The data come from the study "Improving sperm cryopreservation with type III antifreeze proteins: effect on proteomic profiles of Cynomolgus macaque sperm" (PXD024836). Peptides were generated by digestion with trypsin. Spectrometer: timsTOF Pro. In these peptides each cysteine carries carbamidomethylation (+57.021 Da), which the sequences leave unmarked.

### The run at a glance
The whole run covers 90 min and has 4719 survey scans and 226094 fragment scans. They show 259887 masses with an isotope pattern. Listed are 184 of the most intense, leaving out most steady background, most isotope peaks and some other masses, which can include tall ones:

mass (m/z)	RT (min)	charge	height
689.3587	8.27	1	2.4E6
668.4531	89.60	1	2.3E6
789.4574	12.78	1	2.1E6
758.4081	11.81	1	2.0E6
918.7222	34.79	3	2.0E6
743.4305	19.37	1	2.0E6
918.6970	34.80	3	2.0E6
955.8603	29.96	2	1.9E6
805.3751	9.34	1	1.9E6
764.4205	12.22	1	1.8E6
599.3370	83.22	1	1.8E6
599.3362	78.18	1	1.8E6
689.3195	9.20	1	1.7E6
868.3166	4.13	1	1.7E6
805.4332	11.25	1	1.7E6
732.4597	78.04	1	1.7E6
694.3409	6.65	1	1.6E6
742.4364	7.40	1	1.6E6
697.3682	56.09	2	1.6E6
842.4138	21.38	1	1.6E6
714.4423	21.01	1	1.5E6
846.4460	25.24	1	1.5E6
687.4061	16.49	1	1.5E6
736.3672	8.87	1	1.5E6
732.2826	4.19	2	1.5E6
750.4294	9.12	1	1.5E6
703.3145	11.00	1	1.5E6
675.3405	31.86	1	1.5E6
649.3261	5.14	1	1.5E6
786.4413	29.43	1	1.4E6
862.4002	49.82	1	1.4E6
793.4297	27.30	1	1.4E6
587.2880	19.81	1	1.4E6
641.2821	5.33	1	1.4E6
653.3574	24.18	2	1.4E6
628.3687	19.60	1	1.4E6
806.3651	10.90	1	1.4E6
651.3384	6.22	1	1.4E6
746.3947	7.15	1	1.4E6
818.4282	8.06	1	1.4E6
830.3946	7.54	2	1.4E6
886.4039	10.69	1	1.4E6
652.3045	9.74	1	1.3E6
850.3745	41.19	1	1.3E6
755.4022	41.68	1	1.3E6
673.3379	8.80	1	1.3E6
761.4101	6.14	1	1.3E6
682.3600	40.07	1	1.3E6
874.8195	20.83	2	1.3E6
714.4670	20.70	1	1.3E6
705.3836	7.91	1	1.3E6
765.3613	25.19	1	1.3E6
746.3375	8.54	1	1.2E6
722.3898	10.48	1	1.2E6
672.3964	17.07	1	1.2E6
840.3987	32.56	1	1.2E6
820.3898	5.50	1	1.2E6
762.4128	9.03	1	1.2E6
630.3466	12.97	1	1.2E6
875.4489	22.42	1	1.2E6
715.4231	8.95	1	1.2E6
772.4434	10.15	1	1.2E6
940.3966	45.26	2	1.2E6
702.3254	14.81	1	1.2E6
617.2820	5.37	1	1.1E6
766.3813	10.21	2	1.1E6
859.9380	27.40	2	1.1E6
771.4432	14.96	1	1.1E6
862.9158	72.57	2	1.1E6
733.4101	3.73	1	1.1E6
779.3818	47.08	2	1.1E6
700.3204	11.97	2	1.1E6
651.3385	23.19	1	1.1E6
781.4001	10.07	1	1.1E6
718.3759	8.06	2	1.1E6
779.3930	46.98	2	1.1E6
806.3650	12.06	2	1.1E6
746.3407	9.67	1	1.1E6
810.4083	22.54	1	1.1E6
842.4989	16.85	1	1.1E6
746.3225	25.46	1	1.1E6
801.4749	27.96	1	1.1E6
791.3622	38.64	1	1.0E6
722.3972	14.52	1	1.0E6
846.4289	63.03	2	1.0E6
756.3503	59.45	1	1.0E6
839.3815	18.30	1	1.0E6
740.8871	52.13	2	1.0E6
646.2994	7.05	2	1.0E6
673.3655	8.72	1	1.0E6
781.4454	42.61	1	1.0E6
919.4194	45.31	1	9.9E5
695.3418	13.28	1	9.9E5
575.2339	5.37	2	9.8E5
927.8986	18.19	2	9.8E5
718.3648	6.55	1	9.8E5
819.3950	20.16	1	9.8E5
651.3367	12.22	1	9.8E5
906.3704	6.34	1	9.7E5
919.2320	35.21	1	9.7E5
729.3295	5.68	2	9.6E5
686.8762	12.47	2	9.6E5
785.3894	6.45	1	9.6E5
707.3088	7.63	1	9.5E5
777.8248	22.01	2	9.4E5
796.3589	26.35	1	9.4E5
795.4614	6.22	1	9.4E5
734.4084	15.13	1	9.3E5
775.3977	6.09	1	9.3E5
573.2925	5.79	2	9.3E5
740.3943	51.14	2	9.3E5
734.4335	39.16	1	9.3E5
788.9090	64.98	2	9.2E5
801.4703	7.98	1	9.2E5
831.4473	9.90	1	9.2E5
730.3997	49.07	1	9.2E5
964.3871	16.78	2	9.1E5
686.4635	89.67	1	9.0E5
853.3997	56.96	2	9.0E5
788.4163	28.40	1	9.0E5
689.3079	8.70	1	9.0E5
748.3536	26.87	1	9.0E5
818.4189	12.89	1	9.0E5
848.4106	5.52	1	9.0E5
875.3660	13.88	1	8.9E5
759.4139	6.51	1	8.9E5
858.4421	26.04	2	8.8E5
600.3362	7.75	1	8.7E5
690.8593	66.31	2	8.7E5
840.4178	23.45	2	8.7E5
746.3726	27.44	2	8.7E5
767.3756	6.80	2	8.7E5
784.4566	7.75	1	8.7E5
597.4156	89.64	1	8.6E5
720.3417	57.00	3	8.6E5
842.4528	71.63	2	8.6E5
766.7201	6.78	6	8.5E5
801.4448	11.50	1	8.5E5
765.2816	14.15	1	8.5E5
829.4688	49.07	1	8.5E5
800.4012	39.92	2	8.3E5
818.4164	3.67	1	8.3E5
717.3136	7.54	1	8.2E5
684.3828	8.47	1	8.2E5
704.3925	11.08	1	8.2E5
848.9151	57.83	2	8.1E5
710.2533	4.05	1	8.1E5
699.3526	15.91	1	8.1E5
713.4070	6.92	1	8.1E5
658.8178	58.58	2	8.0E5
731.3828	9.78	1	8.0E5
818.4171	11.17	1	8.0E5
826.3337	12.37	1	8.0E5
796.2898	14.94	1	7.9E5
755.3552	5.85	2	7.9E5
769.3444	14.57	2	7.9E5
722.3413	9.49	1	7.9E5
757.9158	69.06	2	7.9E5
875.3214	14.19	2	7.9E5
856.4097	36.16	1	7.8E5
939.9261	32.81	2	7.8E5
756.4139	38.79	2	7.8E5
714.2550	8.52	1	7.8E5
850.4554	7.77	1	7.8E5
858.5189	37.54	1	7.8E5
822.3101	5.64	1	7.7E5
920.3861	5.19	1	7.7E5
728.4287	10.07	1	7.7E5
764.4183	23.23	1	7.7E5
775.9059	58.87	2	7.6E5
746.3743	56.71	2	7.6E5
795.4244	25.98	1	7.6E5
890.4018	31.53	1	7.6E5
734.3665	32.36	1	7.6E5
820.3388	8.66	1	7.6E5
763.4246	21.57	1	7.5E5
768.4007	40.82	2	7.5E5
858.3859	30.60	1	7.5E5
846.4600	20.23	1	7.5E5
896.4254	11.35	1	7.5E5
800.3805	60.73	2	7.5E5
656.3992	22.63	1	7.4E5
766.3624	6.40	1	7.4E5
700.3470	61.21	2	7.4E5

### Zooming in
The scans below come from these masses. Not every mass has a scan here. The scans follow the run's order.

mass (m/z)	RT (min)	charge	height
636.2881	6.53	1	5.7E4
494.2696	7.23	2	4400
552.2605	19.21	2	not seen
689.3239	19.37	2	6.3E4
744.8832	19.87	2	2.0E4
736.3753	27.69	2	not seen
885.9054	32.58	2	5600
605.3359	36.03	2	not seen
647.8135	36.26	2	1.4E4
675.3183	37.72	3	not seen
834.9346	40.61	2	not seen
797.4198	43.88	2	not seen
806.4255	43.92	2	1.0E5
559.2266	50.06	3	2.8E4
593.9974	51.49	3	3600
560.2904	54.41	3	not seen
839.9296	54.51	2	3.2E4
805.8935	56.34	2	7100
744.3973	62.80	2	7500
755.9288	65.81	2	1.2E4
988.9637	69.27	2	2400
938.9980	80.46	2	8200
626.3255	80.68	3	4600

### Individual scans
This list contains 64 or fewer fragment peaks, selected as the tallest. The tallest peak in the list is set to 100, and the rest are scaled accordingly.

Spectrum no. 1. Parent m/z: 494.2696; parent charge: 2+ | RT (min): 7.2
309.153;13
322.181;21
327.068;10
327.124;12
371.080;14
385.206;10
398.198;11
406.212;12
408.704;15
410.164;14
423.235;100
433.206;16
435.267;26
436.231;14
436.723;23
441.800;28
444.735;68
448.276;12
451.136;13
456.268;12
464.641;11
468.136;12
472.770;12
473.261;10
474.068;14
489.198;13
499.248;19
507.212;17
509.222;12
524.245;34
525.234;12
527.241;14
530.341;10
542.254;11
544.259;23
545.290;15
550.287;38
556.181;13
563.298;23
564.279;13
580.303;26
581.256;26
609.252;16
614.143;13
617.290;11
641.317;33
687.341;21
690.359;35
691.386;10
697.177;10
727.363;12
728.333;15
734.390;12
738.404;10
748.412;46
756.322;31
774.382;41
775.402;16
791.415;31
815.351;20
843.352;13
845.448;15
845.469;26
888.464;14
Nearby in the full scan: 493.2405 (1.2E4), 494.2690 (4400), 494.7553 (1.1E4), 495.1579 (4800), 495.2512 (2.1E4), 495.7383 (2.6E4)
Call: VPGK(carb)DTVTK, probability 55%; alternatively (carb)-VPGKDTVTK, probability 30%
Annotated peaks (first sequence): 444.735: y8^2, 774.382: y7-NH3, 641.317: b6, 791.415: y7, 563.298: y5, 545.290: y5-H2O, 888.464: y8, 436.231: y8-NH3^2, 734.390: y6, 448.276: y4

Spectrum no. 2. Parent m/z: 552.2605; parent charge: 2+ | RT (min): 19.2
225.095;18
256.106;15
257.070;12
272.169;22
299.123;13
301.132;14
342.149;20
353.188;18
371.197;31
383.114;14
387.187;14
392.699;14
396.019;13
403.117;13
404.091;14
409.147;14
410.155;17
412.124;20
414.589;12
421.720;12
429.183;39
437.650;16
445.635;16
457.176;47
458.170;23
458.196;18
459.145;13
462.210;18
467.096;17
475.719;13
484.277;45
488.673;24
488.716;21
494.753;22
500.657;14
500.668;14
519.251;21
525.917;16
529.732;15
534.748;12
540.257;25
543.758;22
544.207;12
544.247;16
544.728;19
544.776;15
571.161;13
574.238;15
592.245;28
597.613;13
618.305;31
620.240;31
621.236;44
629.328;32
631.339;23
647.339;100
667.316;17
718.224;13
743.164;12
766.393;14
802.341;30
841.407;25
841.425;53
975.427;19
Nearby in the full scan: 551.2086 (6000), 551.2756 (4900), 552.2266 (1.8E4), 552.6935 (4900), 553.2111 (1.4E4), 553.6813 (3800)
Call: DFGHYISHK, probability 99%
Annotated peaks: 647.339: y5, 841.425: y7, 457.176: b4, 484.277: y4, 429.183: a4, 629.328: y5-H2O, 620.240: b5, 371.197: y3, 802.341: b7-H2O, 592.245: a5, 543.758: parent-NH3^2, 494.753: y8^2, 342.149: FGH internal, 353.188: y3-H2O, 392.699: y6^2, 766.393: y6-H2O

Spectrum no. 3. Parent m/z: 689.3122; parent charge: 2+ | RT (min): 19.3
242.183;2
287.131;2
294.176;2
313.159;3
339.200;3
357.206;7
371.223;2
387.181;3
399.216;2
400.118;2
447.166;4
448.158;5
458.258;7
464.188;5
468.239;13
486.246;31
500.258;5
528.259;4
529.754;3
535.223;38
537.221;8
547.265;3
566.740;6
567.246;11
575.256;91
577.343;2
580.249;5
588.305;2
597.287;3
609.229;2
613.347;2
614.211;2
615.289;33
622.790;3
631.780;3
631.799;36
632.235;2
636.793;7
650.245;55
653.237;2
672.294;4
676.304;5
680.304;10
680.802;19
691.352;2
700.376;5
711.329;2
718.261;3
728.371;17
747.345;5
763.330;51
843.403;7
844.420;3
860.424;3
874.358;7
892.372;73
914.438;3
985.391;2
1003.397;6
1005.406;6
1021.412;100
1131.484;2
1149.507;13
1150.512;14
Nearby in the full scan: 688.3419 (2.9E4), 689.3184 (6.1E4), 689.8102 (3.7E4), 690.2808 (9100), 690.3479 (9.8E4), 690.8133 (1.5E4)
Call: DLKEELDACER, probability 99%
Annotated peaks: 1021.412: y8, 575.256: y9^2, 892.372: y7, 650.245: y5, 763.330: y6, 535.223: y4, 631.799: y10^2, 615.289: b5, 486.246: b4, 680.802: parent-NH3^2, 728.371: b6, 1150.512: y9+i, 468.239: b4-H2O, 1149.507: y9, 680.304: parent-H2O^2, 874.358: y7-H2O, 458.258: a4, 843.403: b7, 357.206: b3, 566.740: y9-NH3^2, 1003.397: y8-H2O, 464.188: y3, 700.376: a6, 447.166: y3-NH3, 597.287: b5-H2O, 622.790: y10-H2O^2, 387.181: KEE internal, 339.200: b3-H2O, 914.438: b8, 1131.484: y9-H2O, 371.223: LKE internal, 287.131: y2-NH3, 632.235: y5-H2O, 242.183: LK internal

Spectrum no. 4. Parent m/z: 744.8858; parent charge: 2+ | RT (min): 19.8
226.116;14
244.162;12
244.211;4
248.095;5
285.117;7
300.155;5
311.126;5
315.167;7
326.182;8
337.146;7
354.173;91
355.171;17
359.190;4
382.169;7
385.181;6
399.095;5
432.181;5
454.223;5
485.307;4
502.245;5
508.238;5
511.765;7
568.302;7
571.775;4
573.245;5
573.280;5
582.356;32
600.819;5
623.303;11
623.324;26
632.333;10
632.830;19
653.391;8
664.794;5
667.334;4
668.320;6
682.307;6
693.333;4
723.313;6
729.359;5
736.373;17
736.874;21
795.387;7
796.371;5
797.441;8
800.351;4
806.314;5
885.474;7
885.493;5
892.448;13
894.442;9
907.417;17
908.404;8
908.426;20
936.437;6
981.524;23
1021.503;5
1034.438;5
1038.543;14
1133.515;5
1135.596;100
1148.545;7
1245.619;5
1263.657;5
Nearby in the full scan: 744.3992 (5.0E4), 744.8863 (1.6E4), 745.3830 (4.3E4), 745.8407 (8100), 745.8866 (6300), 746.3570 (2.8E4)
Call: PQQPGPSGSAPQLPK, probability 99%
Annotated peaks: 1135.596: y12, 354.173: b3, 582.356: y5, 623.324: y13-H2O^2, 981.524: y10, 736.874: parent-NH3^2+i, 908.426: b10+i, 907.417: b10, 736.373: parent-NH3^2, 226.116: b2, 1038.543: y11, 244.162: y2, 632.333: y13^2, 326.182: a3, 797.441: y8, 653.391: y6, 337.146: b3-NH3, 568.302: y12^2, 1263.657: y13, 1245.619: b13, 485.307: y4

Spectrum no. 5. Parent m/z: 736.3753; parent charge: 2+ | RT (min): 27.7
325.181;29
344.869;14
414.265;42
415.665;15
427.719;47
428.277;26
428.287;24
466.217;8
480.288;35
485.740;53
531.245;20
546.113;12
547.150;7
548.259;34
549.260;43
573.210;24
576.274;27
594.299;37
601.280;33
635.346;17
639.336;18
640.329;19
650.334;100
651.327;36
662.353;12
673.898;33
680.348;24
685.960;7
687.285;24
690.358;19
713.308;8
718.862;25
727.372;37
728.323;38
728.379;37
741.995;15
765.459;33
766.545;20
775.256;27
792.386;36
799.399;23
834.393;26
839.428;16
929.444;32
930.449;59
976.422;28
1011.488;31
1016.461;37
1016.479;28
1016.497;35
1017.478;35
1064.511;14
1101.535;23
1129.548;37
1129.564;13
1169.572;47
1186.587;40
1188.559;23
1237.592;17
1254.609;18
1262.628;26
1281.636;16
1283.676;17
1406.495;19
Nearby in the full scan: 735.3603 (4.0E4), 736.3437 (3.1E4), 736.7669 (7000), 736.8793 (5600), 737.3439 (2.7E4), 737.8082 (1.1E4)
Call: TAIGLSHIMSAGDAK, probability 99%
Annotated peaks: 650.334: y13^2, 1169.572: y12-NH3, 1186.587: y12, 727.372: parent-H2O^2, 792.386: y8, 548.259: y6, 929.444: y9, 325.181: b4-H2O, 1016.479: y10, 531.245: y6-NH3, 1254.609: b13, 1281.636: y13-H2O, 1129.564: y11, 662.353: b7-H2O

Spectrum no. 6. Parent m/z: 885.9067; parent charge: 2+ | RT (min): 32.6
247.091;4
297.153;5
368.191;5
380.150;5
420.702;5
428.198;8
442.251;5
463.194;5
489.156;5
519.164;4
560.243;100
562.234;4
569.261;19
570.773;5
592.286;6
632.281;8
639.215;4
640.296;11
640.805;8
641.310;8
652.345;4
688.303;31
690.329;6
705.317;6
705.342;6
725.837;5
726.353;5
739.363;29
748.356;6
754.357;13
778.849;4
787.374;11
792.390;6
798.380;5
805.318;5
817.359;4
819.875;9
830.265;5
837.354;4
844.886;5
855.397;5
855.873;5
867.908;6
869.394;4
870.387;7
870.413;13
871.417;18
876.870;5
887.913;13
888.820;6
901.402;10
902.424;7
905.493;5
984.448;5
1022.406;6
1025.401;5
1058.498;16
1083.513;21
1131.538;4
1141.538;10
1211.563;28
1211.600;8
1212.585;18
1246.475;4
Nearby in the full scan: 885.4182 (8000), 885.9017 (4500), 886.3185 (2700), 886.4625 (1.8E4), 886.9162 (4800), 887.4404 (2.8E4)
Call: SGSHTVAVMNVGAPAAGMN, probability 99%
Annotated peaks: 560.243: y6, 688.303: y8, 739.363: b8, 1083.513: b11, 569.261: b6, 754.357: b17^2, 870.413: b9, 640.296: b7, 787.374: y9, 901.402: y10, 819.875: b18^2, 1211.600: b13, 690.329: b15^2, 297.153: GAPA internal, 570.773: b12^2, 463.194: y5, 984.448: b10, 725.837: b16^2, 1131.538: y12

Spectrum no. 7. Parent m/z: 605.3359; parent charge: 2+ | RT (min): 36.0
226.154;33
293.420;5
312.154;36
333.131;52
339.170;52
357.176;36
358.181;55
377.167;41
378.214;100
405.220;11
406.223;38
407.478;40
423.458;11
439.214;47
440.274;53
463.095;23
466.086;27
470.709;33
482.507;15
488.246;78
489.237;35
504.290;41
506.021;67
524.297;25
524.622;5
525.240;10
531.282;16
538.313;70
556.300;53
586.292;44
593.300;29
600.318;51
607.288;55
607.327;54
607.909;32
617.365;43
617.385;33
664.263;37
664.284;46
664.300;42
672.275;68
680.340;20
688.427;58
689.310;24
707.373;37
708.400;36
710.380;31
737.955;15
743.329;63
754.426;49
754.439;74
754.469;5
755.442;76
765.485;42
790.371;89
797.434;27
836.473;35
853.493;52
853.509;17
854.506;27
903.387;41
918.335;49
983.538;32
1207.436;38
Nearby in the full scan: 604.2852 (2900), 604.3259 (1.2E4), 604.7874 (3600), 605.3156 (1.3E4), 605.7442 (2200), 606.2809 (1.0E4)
Call: LNEVHLVVMR, probability 75%
Annotated peaks: 754.439: y6, 339.170: b3-H2O, 439.214: b4-NH3, 504.290: y4, 357.176: b3, 836.473: y7-NH3, 617.385: y5, 593.300: b5, 853.509: y7, 405.220: y3

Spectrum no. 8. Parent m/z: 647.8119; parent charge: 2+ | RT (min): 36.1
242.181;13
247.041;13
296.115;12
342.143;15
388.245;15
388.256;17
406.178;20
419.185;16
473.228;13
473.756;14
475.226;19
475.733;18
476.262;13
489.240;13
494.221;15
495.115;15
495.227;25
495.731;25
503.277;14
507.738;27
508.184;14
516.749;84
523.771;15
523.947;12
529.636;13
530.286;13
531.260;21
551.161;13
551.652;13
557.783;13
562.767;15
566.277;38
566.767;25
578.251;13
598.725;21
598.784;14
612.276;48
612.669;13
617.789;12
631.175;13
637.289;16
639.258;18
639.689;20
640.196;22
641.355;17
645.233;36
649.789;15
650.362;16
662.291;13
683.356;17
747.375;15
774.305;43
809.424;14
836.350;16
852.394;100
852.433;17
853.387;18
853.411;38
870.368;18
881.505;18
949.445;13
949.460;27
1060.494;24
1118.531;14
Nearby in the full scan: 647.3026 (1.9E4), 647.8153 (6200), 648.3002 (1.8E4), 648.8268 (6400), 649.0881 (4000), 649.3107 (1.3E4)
Call: YVT(-h2o)PSDFDQLK, probability 90%
Annotated peaks: 852.394: y7, 516.749: y9^2, 566.277: y10^2, 949.460: y8, 507.738: y9-H2O^2, 475.226: y8^2, 388.256: y3, 650.362: y5, 747.375: y6-H2O, 503.277: y4, 557.783: y10-NH3^2

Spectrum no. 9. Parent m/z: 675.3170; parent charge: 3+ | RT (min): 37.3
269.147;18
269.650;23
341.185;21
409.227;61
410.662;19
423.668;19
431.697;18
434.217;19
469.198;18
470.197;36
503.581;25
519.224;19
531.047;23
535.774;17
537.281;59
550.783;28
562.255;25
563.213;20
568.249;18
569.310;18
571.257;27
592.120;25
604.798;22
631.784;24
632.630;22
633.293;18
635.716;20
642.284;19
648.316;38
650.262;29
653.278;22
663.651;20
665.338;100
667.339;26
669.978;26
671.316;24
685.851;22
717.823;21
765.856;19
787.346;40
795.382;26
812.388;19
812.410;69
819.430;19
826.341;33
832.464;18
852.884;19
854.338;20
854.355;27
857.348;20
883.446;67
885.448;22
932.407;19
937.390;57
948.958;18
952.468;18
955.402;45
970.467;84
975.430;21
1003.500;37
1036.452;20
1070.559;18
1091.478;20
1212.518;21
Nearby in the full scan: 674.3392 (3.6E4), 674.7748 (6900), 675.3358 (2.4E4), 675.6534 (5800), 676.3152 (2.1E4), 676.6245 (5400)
Call: EGVNHMWTVSAFQQHPR, probability 99%
Annotated peaks: 665.338: y5, 970.467: y8, 812.410: y6, 883.446: y7, 409.227: y3, 537.281: y4, 937.390: b8-H2O, 955.402: b8, 648.316: y5-NH3, 650.262: b6-H2O, 854.355: b7, 571.257: b10^2, 795.382: y6-NH3, 562.255: b10-H2O^2, 1036.452: b9-H2O, 519.224: b5-H2O, 469.198: b8-H2O^2, 952.468: y8-H2O, 269.147: y4^2

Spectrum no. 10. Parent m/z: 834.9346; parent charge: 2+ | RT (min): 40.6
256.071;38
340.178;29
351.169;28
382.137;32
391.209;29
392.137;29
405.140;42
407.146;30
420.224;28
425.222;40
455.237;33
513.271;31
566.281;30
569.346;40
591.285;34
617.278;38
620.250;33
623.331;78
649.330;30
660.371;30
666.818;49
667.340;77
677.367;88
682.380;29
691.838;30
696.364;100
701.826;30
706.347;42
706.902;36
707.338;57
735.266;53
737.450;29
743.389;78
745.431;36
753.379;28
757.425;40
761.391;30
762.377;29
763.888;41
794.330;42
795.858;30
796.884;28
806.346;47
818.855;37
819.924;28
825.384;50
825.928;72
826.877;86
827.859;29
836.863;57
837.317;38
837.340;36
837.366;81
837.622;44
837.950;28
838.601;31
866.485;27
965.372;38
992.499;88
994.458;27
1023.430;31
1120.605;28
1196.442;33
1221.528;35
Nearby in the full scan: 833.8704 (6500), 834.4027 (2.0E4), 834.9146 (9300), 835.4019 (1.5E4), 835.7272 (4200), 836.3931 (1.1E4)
Call: PSGHGLKPLDIEFMK, probability 50%
Annotated peaks: 696.364: b13^2, 677.367: b7, 992.499: y8, 667.340: y5, 825.928: parent-H2O^2, 425.222: y3, 649.330: y5-H2O, 1120.605: y9, 753.379: b14-NH3^2

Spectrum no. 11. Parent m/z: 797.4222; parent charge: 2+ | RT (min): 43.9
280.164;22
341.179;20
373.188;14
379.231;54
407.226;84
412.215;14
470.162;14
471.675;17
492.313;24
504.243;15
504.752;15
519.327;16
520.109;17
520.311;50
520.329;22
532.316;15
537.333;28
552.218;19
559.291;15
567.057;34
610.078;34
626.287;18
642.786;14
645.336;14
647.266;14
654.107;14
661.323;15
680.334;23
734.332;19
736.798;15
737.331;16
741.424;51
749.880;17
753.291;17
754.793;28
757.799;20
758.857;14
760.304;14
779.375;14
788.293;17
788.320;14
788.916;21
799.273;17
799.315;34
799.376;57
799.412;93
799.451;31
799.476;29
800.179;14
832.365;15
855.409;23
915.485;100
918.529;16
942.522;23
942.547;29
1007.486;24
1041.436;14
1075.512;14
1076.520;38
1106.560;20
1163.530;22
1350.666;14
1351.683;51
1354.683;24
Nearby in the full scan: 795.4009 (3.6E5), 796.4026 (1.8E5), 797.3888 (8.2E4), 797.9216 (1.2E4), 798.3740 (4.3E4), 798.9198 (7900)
Call: unassigned

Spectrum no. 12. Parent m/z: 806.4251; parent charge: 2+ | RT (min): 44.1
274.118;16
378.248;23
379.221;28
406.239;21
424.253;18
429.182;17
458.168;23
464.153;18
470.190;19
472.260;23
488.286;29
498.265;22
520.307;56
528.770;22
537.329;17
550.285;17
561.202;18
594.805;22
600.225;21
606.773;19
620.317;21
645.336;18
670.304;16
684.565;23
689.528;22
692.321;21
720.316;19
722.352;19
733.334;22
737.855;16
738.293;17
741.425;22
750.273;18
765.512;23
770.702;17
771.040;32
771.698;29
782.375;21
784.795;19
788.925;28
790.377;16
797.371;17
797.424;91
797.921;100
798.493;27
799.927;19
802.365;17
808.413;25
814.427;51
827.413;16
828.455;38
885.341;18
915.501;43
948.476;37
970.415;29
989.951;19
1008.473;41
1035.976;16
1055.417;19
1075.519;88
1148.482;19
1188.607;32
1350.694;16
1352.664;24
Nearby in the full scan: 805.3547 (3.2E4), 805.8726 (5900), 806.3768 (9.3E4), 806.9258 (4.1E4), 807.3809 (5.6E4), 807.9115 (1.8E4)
Call: QPVVICSSPGVMLPK, probability 90%
Annotated peaks: 797.921: parent-NH3^2, 797.424: parent-H2O^2, 1075.519: y10, 520.307: b5-NH3, 915.501: y9, 1008.473: b10-NH3, 828.455: y8, 1188.607: y11, 488.286: y4, 741.425: y7, 594.805: y11^2, 406.239: b4-H2O, 424.253: b4, 537.329: b5, 1350.694: b13-H2O

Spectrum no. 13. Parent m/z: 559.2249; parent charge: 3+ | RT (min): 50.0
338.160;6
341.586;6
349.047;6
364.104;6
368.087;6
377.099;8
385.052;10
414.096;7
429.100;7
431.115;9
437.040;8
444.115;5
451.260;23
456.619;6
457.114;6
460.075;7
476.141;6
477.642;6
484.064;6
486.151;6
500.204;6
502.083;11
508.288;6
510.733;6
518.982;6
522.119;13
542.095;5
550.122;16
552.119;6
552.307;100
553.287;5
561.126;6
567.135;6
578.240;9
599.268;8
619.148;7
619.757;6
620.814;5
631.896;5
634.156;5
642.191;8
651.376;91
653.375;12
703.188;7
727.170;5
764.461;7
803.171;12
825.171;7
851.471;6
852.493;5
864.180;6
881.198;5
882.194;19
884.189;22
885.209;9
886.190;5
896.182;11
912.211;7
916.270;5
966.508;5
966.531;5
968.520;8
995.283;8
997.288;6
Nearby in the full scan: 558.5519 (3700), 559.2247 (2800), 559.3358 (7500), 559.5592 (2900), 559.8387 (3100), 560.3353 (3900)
Call: no reliable match

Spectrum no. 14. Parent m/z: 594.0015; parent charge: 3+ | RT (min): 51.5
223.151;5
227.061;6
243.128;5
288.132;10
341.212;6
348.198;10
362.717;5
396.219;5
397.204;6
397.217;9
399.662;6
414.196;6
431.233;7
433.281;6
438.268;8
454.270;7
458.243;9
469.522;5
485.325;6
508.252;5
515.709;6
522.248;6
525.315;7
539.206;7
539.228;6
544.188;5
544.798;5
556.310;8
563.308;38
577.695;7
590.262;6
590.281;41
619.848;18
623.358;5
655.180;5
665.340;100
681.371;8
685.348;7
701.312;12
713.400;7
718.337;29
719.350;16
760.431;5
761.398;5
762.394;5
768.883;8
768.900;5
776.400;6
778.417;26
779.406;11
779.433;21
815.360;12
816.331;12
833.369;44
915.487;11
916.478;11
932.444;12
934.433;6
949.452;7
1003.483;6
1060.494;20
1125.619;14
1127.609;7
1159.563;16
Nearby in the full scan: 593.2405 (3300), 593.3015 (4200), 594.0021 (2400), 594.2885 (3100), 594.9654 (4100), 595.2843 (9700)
Call: LIEWLPLHLPHQQR, probability 90%
Annotated peaks: 665.340: y5, 563.308: y9^2, 778.417: y6, 619.848: y10^2, 1125.619: y9, 915.487: y7, 348.198: PLH internal, 397.217: WLP internal, 458.243: y7^2, 431.233: y3, 414.196: y3-NH3, 768.900: y12-NH3^2, 761.398: y6-NH3

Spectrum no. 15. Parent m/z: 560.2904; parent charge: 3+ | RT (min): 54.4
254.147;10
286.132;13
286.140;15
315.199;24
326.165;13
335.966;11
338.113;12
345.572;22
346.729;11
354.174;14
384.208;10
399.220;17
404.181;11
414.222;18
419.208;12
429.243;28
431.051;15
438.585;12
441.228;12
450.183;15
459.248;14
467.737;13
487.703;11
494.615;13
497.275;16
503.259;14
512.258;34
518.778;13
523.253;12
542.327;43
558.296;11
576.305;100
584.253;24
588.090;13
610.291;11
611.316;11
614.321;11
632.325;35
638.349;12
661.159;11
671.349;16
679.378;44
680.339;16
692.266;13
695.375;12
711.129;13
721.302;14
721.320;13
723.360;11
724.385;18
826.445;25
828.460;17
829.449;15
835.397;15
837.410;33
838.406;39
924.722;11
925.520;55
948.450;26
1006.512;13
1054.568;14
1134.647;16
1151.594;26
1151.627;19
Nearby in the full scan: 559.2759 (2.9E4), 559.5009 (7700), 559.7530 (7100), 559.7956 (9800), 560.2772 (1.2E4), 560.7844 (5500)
Call: DGLLEPEVFHLNPAK, probability 99%
Annotated peaks: 576.305: y10^2, 925.520: y8, 679.378: y6, 542.327: y5, 632.325: y11-NH3^2, 512.258: FHLN internal, 429.243: y4, 826.445: y7, 315.199: y3, 1151.627: y10, 399.220: b4, 835.397: b8-H2O, 286.140: b3, 1054.568: y9, 518.778: y9-H2O^2, 610.291: PEVFH internal

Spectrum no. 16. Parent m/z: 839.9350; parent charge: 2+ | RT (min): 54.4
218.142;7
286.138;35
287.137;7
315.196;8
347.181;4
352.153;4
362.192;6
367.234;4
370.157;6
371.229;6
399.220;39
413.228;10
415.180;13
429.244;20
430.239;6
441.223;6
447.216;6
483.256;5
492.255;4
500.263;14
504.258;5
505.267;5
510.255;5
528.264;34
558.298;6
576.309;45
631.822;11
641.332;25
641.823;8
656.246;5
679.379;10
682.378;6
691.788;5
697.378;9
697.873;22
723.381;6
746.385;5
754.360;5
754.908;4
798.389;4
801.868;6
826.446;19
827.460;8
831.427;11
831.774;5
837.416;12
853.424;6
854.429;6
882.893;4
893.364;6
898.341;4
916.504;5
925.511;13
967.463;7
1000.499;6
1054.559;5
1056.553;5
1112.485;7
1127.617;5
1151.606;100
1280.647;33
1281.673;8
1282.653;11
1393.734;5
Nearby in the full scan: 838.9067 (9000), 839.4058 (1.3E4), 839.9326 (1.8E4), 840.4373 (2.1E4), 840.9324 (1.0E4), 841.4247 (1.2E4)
Same neutral mass as scan 15, in a different charge state and at about the same time. The peaks in common include that scan's y3, y4, y6, y7, y8, y9, y10 and y10^2.
Call: DGLLEPEVFHLNPAK, probability 99%
Annotated peaks: 1151.606: y10, 576.309: y10^2, 399.220: b4, 286.138: b3, 528.264: b5, 1280.647: y11, 429.244: y4, 826.446: y7, 925.511: y8, 831.427: parent-NH3^2, 631.822: y11-H2O^2, 679.379: y6, 697.378: y12^2, 315.196: y3, 723.381: PEVFHL internal, 1000.499: b9, 853.424: b8, 1393.734: y12, 510.255: b5-H2O, 1054.559: y9, 754.360: b7

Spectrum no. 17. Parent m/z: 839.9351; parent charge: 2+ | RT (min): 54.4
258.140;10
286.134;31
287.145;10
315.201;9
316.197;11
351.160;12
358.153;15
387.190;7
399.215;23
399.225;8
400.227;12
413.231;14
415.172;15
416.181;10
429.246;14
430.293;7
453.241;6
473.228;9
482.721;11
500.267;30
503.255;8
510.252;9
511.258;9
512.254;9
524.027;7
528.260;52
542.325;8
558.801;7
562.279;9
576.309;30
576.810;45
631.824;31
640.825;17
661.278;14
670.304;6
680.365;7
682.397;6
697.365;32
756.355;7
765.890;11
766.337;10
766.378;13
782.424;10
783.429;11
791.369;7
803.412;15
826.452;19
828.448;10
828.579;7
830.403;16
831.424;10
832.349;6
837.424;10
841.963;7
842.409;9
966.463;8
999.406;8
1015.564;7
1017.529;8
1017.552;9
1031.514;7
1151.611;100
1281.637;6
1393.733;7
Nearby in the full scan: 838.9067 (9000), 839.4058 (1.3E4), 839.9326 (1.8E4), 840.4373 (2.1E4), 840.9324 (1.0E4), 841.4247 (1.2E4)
Same precursor as scan 16 and at about the same time. Recurring here: that scan's b5, y3, y4, y7, y10, y10^2, y12 and y12^2.
Call: DGLLEPEVFHLNPAK, probability 99%
Annotated peaks: 1151.611: y10, 528.260: b5, 697.365: y12^2, 631.824: y11-H2O^2, 286.134: b3, 500.267: a5, 576.309: y10^2, 826.452: y7, 640.825: y11^2, 429.246: y4, 831.424: parent-NH3^2, 782.424: y14^2, 258.140: a3, 512.254: FHLN internal, 315.201: y3, 510.252: b5-H2O, 542.325: y5, 399.225: b4, 1393.733: y12

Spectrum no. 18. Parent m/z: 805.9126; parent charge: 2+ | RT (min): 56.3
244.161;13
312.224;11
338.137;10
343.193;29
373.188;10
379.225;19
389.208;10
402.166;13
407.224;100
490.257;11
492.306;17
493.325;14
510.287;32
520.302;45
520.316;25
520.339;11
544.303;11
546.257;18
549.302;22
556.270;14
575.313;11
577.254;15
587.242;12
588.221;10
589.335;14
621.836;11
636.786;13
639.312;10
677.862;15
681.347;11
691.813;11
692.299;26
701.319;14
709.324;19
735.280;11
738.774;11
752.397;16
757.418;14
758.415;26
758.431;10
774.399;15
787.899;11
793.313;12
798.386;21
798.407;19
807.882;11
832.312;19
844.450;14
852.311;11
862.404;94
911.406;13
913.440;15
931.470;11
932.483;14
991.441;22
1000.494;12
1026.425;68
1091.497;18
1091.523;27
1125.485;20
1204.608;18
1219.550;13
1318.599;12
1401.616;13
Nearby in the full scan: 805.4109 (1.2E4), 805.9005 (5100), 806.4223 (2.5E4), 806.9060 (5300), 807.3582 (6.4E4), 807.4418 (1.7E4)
Call: (pyro)-QPVVICSSPGVM(ox)LPK, probability 90%
Annotated peaks: 407.224: b4, 1091.523: y10, 520.316: b5, 991.441: b10-NH3, 546.257: y10^2, 1204.608: y11, 757.418: y7, 844.450: y8, 244.161: y2, 931.470: y9, 312.224: VVI internal, 389.208: b4-H2O, 373.188: VIC internal

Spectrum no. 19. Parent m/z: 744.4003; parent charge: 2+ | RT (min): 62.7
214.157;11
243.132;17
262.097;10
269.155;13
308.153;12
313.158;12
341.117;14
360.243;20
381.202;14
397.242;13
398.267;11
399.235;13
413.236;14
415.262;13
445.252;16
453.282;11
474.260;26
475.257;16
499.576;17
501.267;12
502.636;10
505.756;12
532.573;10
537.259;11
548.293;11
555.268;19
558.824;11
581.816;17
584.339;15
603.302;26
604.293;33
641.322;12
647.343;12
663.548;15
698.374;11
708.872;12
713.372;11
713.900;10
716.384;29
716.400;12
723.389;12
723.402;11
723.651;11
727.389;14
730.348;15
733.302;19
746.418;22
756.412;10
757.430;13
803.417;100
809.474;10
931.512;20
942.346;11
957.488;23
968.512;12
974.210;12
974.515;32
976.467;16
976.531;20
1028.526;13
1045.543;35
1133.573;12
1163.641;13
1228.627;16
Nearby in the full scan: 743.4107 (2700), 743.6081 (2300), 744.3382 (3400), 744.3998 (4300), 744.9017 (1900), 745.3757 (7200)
Call: IESLAK(carb)SLEDALR, probability 90%
Annotated peaks: 803.417: y7, 1045.543: y9, 974.515: y8, 716.384: y6, 474.260: y4, 603.302: y5, 957.488: y8-NH3, 243.132: b2, 1228.627: y11-NH3, 1028.526: y9-NH3, 698.374: y6-H2O

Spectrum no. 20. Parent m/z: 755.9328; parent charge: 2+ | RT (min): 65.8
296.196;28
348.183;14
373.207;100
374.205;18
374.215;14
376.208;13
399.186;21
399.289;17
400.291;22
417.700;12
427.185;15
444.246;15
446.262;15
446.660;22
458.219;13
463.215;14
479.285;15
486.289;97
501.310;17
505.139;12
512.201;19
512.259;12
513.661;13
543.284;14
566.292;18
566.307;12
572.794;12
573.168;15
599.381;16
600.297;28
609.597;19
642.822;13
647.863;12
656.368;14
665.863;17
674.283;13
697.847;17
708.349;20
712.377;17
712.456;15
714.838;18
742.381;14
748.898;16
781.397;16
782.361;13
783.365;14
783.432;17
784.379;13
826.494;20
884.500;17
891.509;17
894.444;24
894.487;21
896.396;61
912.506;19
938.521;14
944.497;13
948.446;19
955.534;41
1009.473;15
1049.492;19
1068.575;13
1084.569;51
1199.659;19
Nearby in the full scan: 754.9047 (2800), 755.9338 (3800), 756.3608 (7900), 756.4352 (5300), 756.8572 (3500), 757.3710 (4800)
Call: ISLLEENLLLPEK, probability 99%
Annotated peaks: 373.207: y3, 486.289: y4, 1084.569: y9, 955.534: y8, 296.196: b3-H2O, 894.487: b8-H2O, 826.494: y7, 912.506: b8, 884.500: a8, 599.381: y5, 781.397: b7-H2O, 712.456: y6, 938.521: y8-NH3

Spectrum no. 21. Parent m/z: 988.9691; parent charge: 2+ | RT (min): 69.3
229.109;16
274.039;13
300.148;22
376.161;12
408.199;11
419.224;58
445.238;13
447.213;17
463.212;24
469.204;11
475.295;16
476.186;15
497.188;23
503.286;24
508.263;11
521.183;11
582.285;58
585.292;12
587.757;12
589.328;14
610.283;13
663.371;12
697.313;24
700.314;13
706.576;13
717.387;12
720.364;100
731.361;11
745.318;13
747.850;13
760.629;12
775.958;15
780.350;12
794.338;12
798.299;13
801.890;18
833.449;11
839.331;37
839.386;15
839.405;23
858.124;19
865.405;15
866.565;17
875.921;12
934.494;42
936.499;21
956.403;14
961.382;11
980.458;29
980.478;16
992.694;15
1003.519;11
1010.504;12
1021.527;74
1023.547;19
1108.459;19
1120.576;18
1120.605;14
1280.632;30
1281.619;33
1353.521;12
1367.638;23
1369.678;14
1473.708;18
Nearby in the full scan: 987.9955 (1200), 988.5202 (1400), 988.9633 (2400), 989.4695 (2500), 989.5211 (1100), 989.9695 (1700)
Call: LDAFYSCVSTLMSNQLK, probability 99%
Annotated peaks: 720.364: y6, 1021.527: y9, 419.224: a4, 582.285: a5, 934.494: y8, 839.331: b7-H2O, 1280.632: y11, 980.458: parent-NH3^2, 697.313: b6, 839.405: y14^2, 1367.638: y12, 300.148: b3, 447.213: b4, 956.403: b8, 1120.605: y10, 589.328: y5, 610.283: b5, 469.204: AFYS internal, 833.449: y7, 1003.519: y9-H2O

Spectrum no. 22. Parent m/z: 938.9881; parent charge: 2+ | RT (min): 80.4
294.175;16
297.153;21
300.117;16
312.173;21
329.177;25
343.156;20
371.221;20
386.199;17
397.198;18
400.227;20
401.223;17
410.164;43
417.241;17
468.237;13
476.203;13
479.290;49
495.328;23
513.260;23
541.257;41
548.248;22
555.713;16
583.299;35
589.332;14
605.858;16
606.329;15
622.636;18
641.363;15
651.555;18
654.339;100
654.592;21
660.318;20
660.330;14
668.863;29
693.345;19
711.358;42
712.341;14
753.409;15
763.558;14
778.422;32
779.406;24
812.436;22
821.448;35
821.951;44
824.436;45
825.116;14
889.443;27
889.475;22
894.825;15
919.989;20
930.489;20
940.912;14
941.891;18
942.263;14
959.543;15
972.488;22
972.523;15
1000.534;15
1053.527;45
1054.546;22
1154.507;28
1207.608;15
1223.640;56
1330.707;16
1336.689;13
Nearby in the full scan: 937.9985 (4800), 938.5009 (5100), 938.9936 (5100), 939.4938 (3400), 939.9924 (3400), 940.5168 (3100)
Call: APDSGLLGLFQGQNPLLH, probability 90%
Annotated peaks: 654.339: b7, 1223.640: y11, 479.290: y4, 824.436: b9, 1053.527: y9, 410.164: b5-H2O, 711.358: b8, 541.257: b6, 583.299: PDSGLL internal, 778.422: y7, 668.863: y12^2, 889.443: y8-NH3, 513.260: a6, 371.221: SGLL internal, 930.489: parent-NH3^2, 693.345: b8-H2O, 300.117: PDS internal

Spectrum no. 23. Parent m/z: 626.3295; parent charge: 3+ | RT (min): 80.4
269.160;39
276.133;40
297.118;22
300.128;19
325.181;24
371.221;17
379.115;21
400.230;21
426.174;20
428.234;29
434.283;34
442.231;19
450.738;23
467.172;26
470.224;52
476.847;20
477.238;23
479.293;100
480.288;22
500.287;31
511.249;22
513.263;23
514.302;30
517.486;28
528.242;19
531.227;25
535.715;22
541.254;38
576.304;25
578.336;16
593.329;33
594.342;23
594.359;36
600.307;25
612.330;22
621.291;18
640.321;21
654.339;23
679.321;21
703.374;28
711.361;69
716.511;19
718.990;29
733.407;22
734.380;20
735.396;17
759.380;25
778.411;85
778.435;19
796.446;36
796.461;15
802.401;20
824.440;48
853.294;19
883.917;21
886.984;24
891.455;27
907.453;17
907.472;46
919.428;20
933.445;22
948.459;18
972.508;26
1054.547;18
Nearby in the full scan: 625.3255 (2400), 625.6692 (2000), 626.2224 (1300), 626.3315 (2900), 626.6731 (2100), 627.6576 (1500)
Same neutral mass as scan 22, in a different charge state and at about the same time. The peaks in common include scan 22's b6, b7, b8, b9, y4 and y7.
Call: APDSGLLGLFQGQNPLLH, probability 90%
Annotated peaks: 479.293: y4, 778.411: y7, 711.361: b8, 824.440: b9, 269.160: y2, 541.254: b6, 796.446: a9, 593.329: y5, 576.304: y5-NH3, 325.181: NPL internal, 654.339: b7, 513.263: a6, 612.330: y11^2, 300.128: GQN internal

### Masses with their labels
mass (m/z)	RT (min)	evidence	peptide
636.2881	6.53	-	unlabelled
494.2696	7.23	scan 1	VPGK(carb)DTVTK (site uncertain)
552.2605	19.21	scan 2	DFGHYISHK
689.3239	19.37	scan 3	DLKEELDACER
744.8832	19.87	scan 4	PQQPGPSGSAPQLPK
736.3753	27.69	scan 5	TAIGLSHIMSAGDAK
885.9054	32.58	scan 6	SGSHTVAVMNVGAPAAGMN
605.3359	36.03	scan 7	LNEVHLVVMR (uncertain)
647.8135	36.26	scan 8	YVT(-h2o)PSDFDQLK
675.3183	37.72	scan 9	EGVNHMWTVSAFQQHPR
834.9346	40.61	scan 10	PSGHGLKPLDIEFMK (only a guess)
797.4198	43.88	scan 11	unlabelled
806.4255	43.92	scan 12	QPVVICSSPGVMLPK
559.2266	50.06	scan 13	unlabelled
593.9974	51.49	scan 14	LIEWLPLHLPHQQR
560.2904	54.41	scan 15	DGLLEPEVFHLNPAK
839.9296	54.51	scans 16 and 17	DGLLEPEVFHLNPAK
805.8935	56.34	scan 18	(pyro)-QPVVICSSPGVM(ox)LPK
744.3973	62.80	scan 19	IESLAK(carb)SLEDALR
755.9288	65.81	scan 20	ISLLEENLLLPEK
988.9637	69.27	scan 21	LDAFYSCVSTLMSNQLK
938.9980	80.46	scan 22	APDSGLLGLFQGQNPLLH
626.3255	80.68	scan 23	APDSGLLGLFQGQNPLLH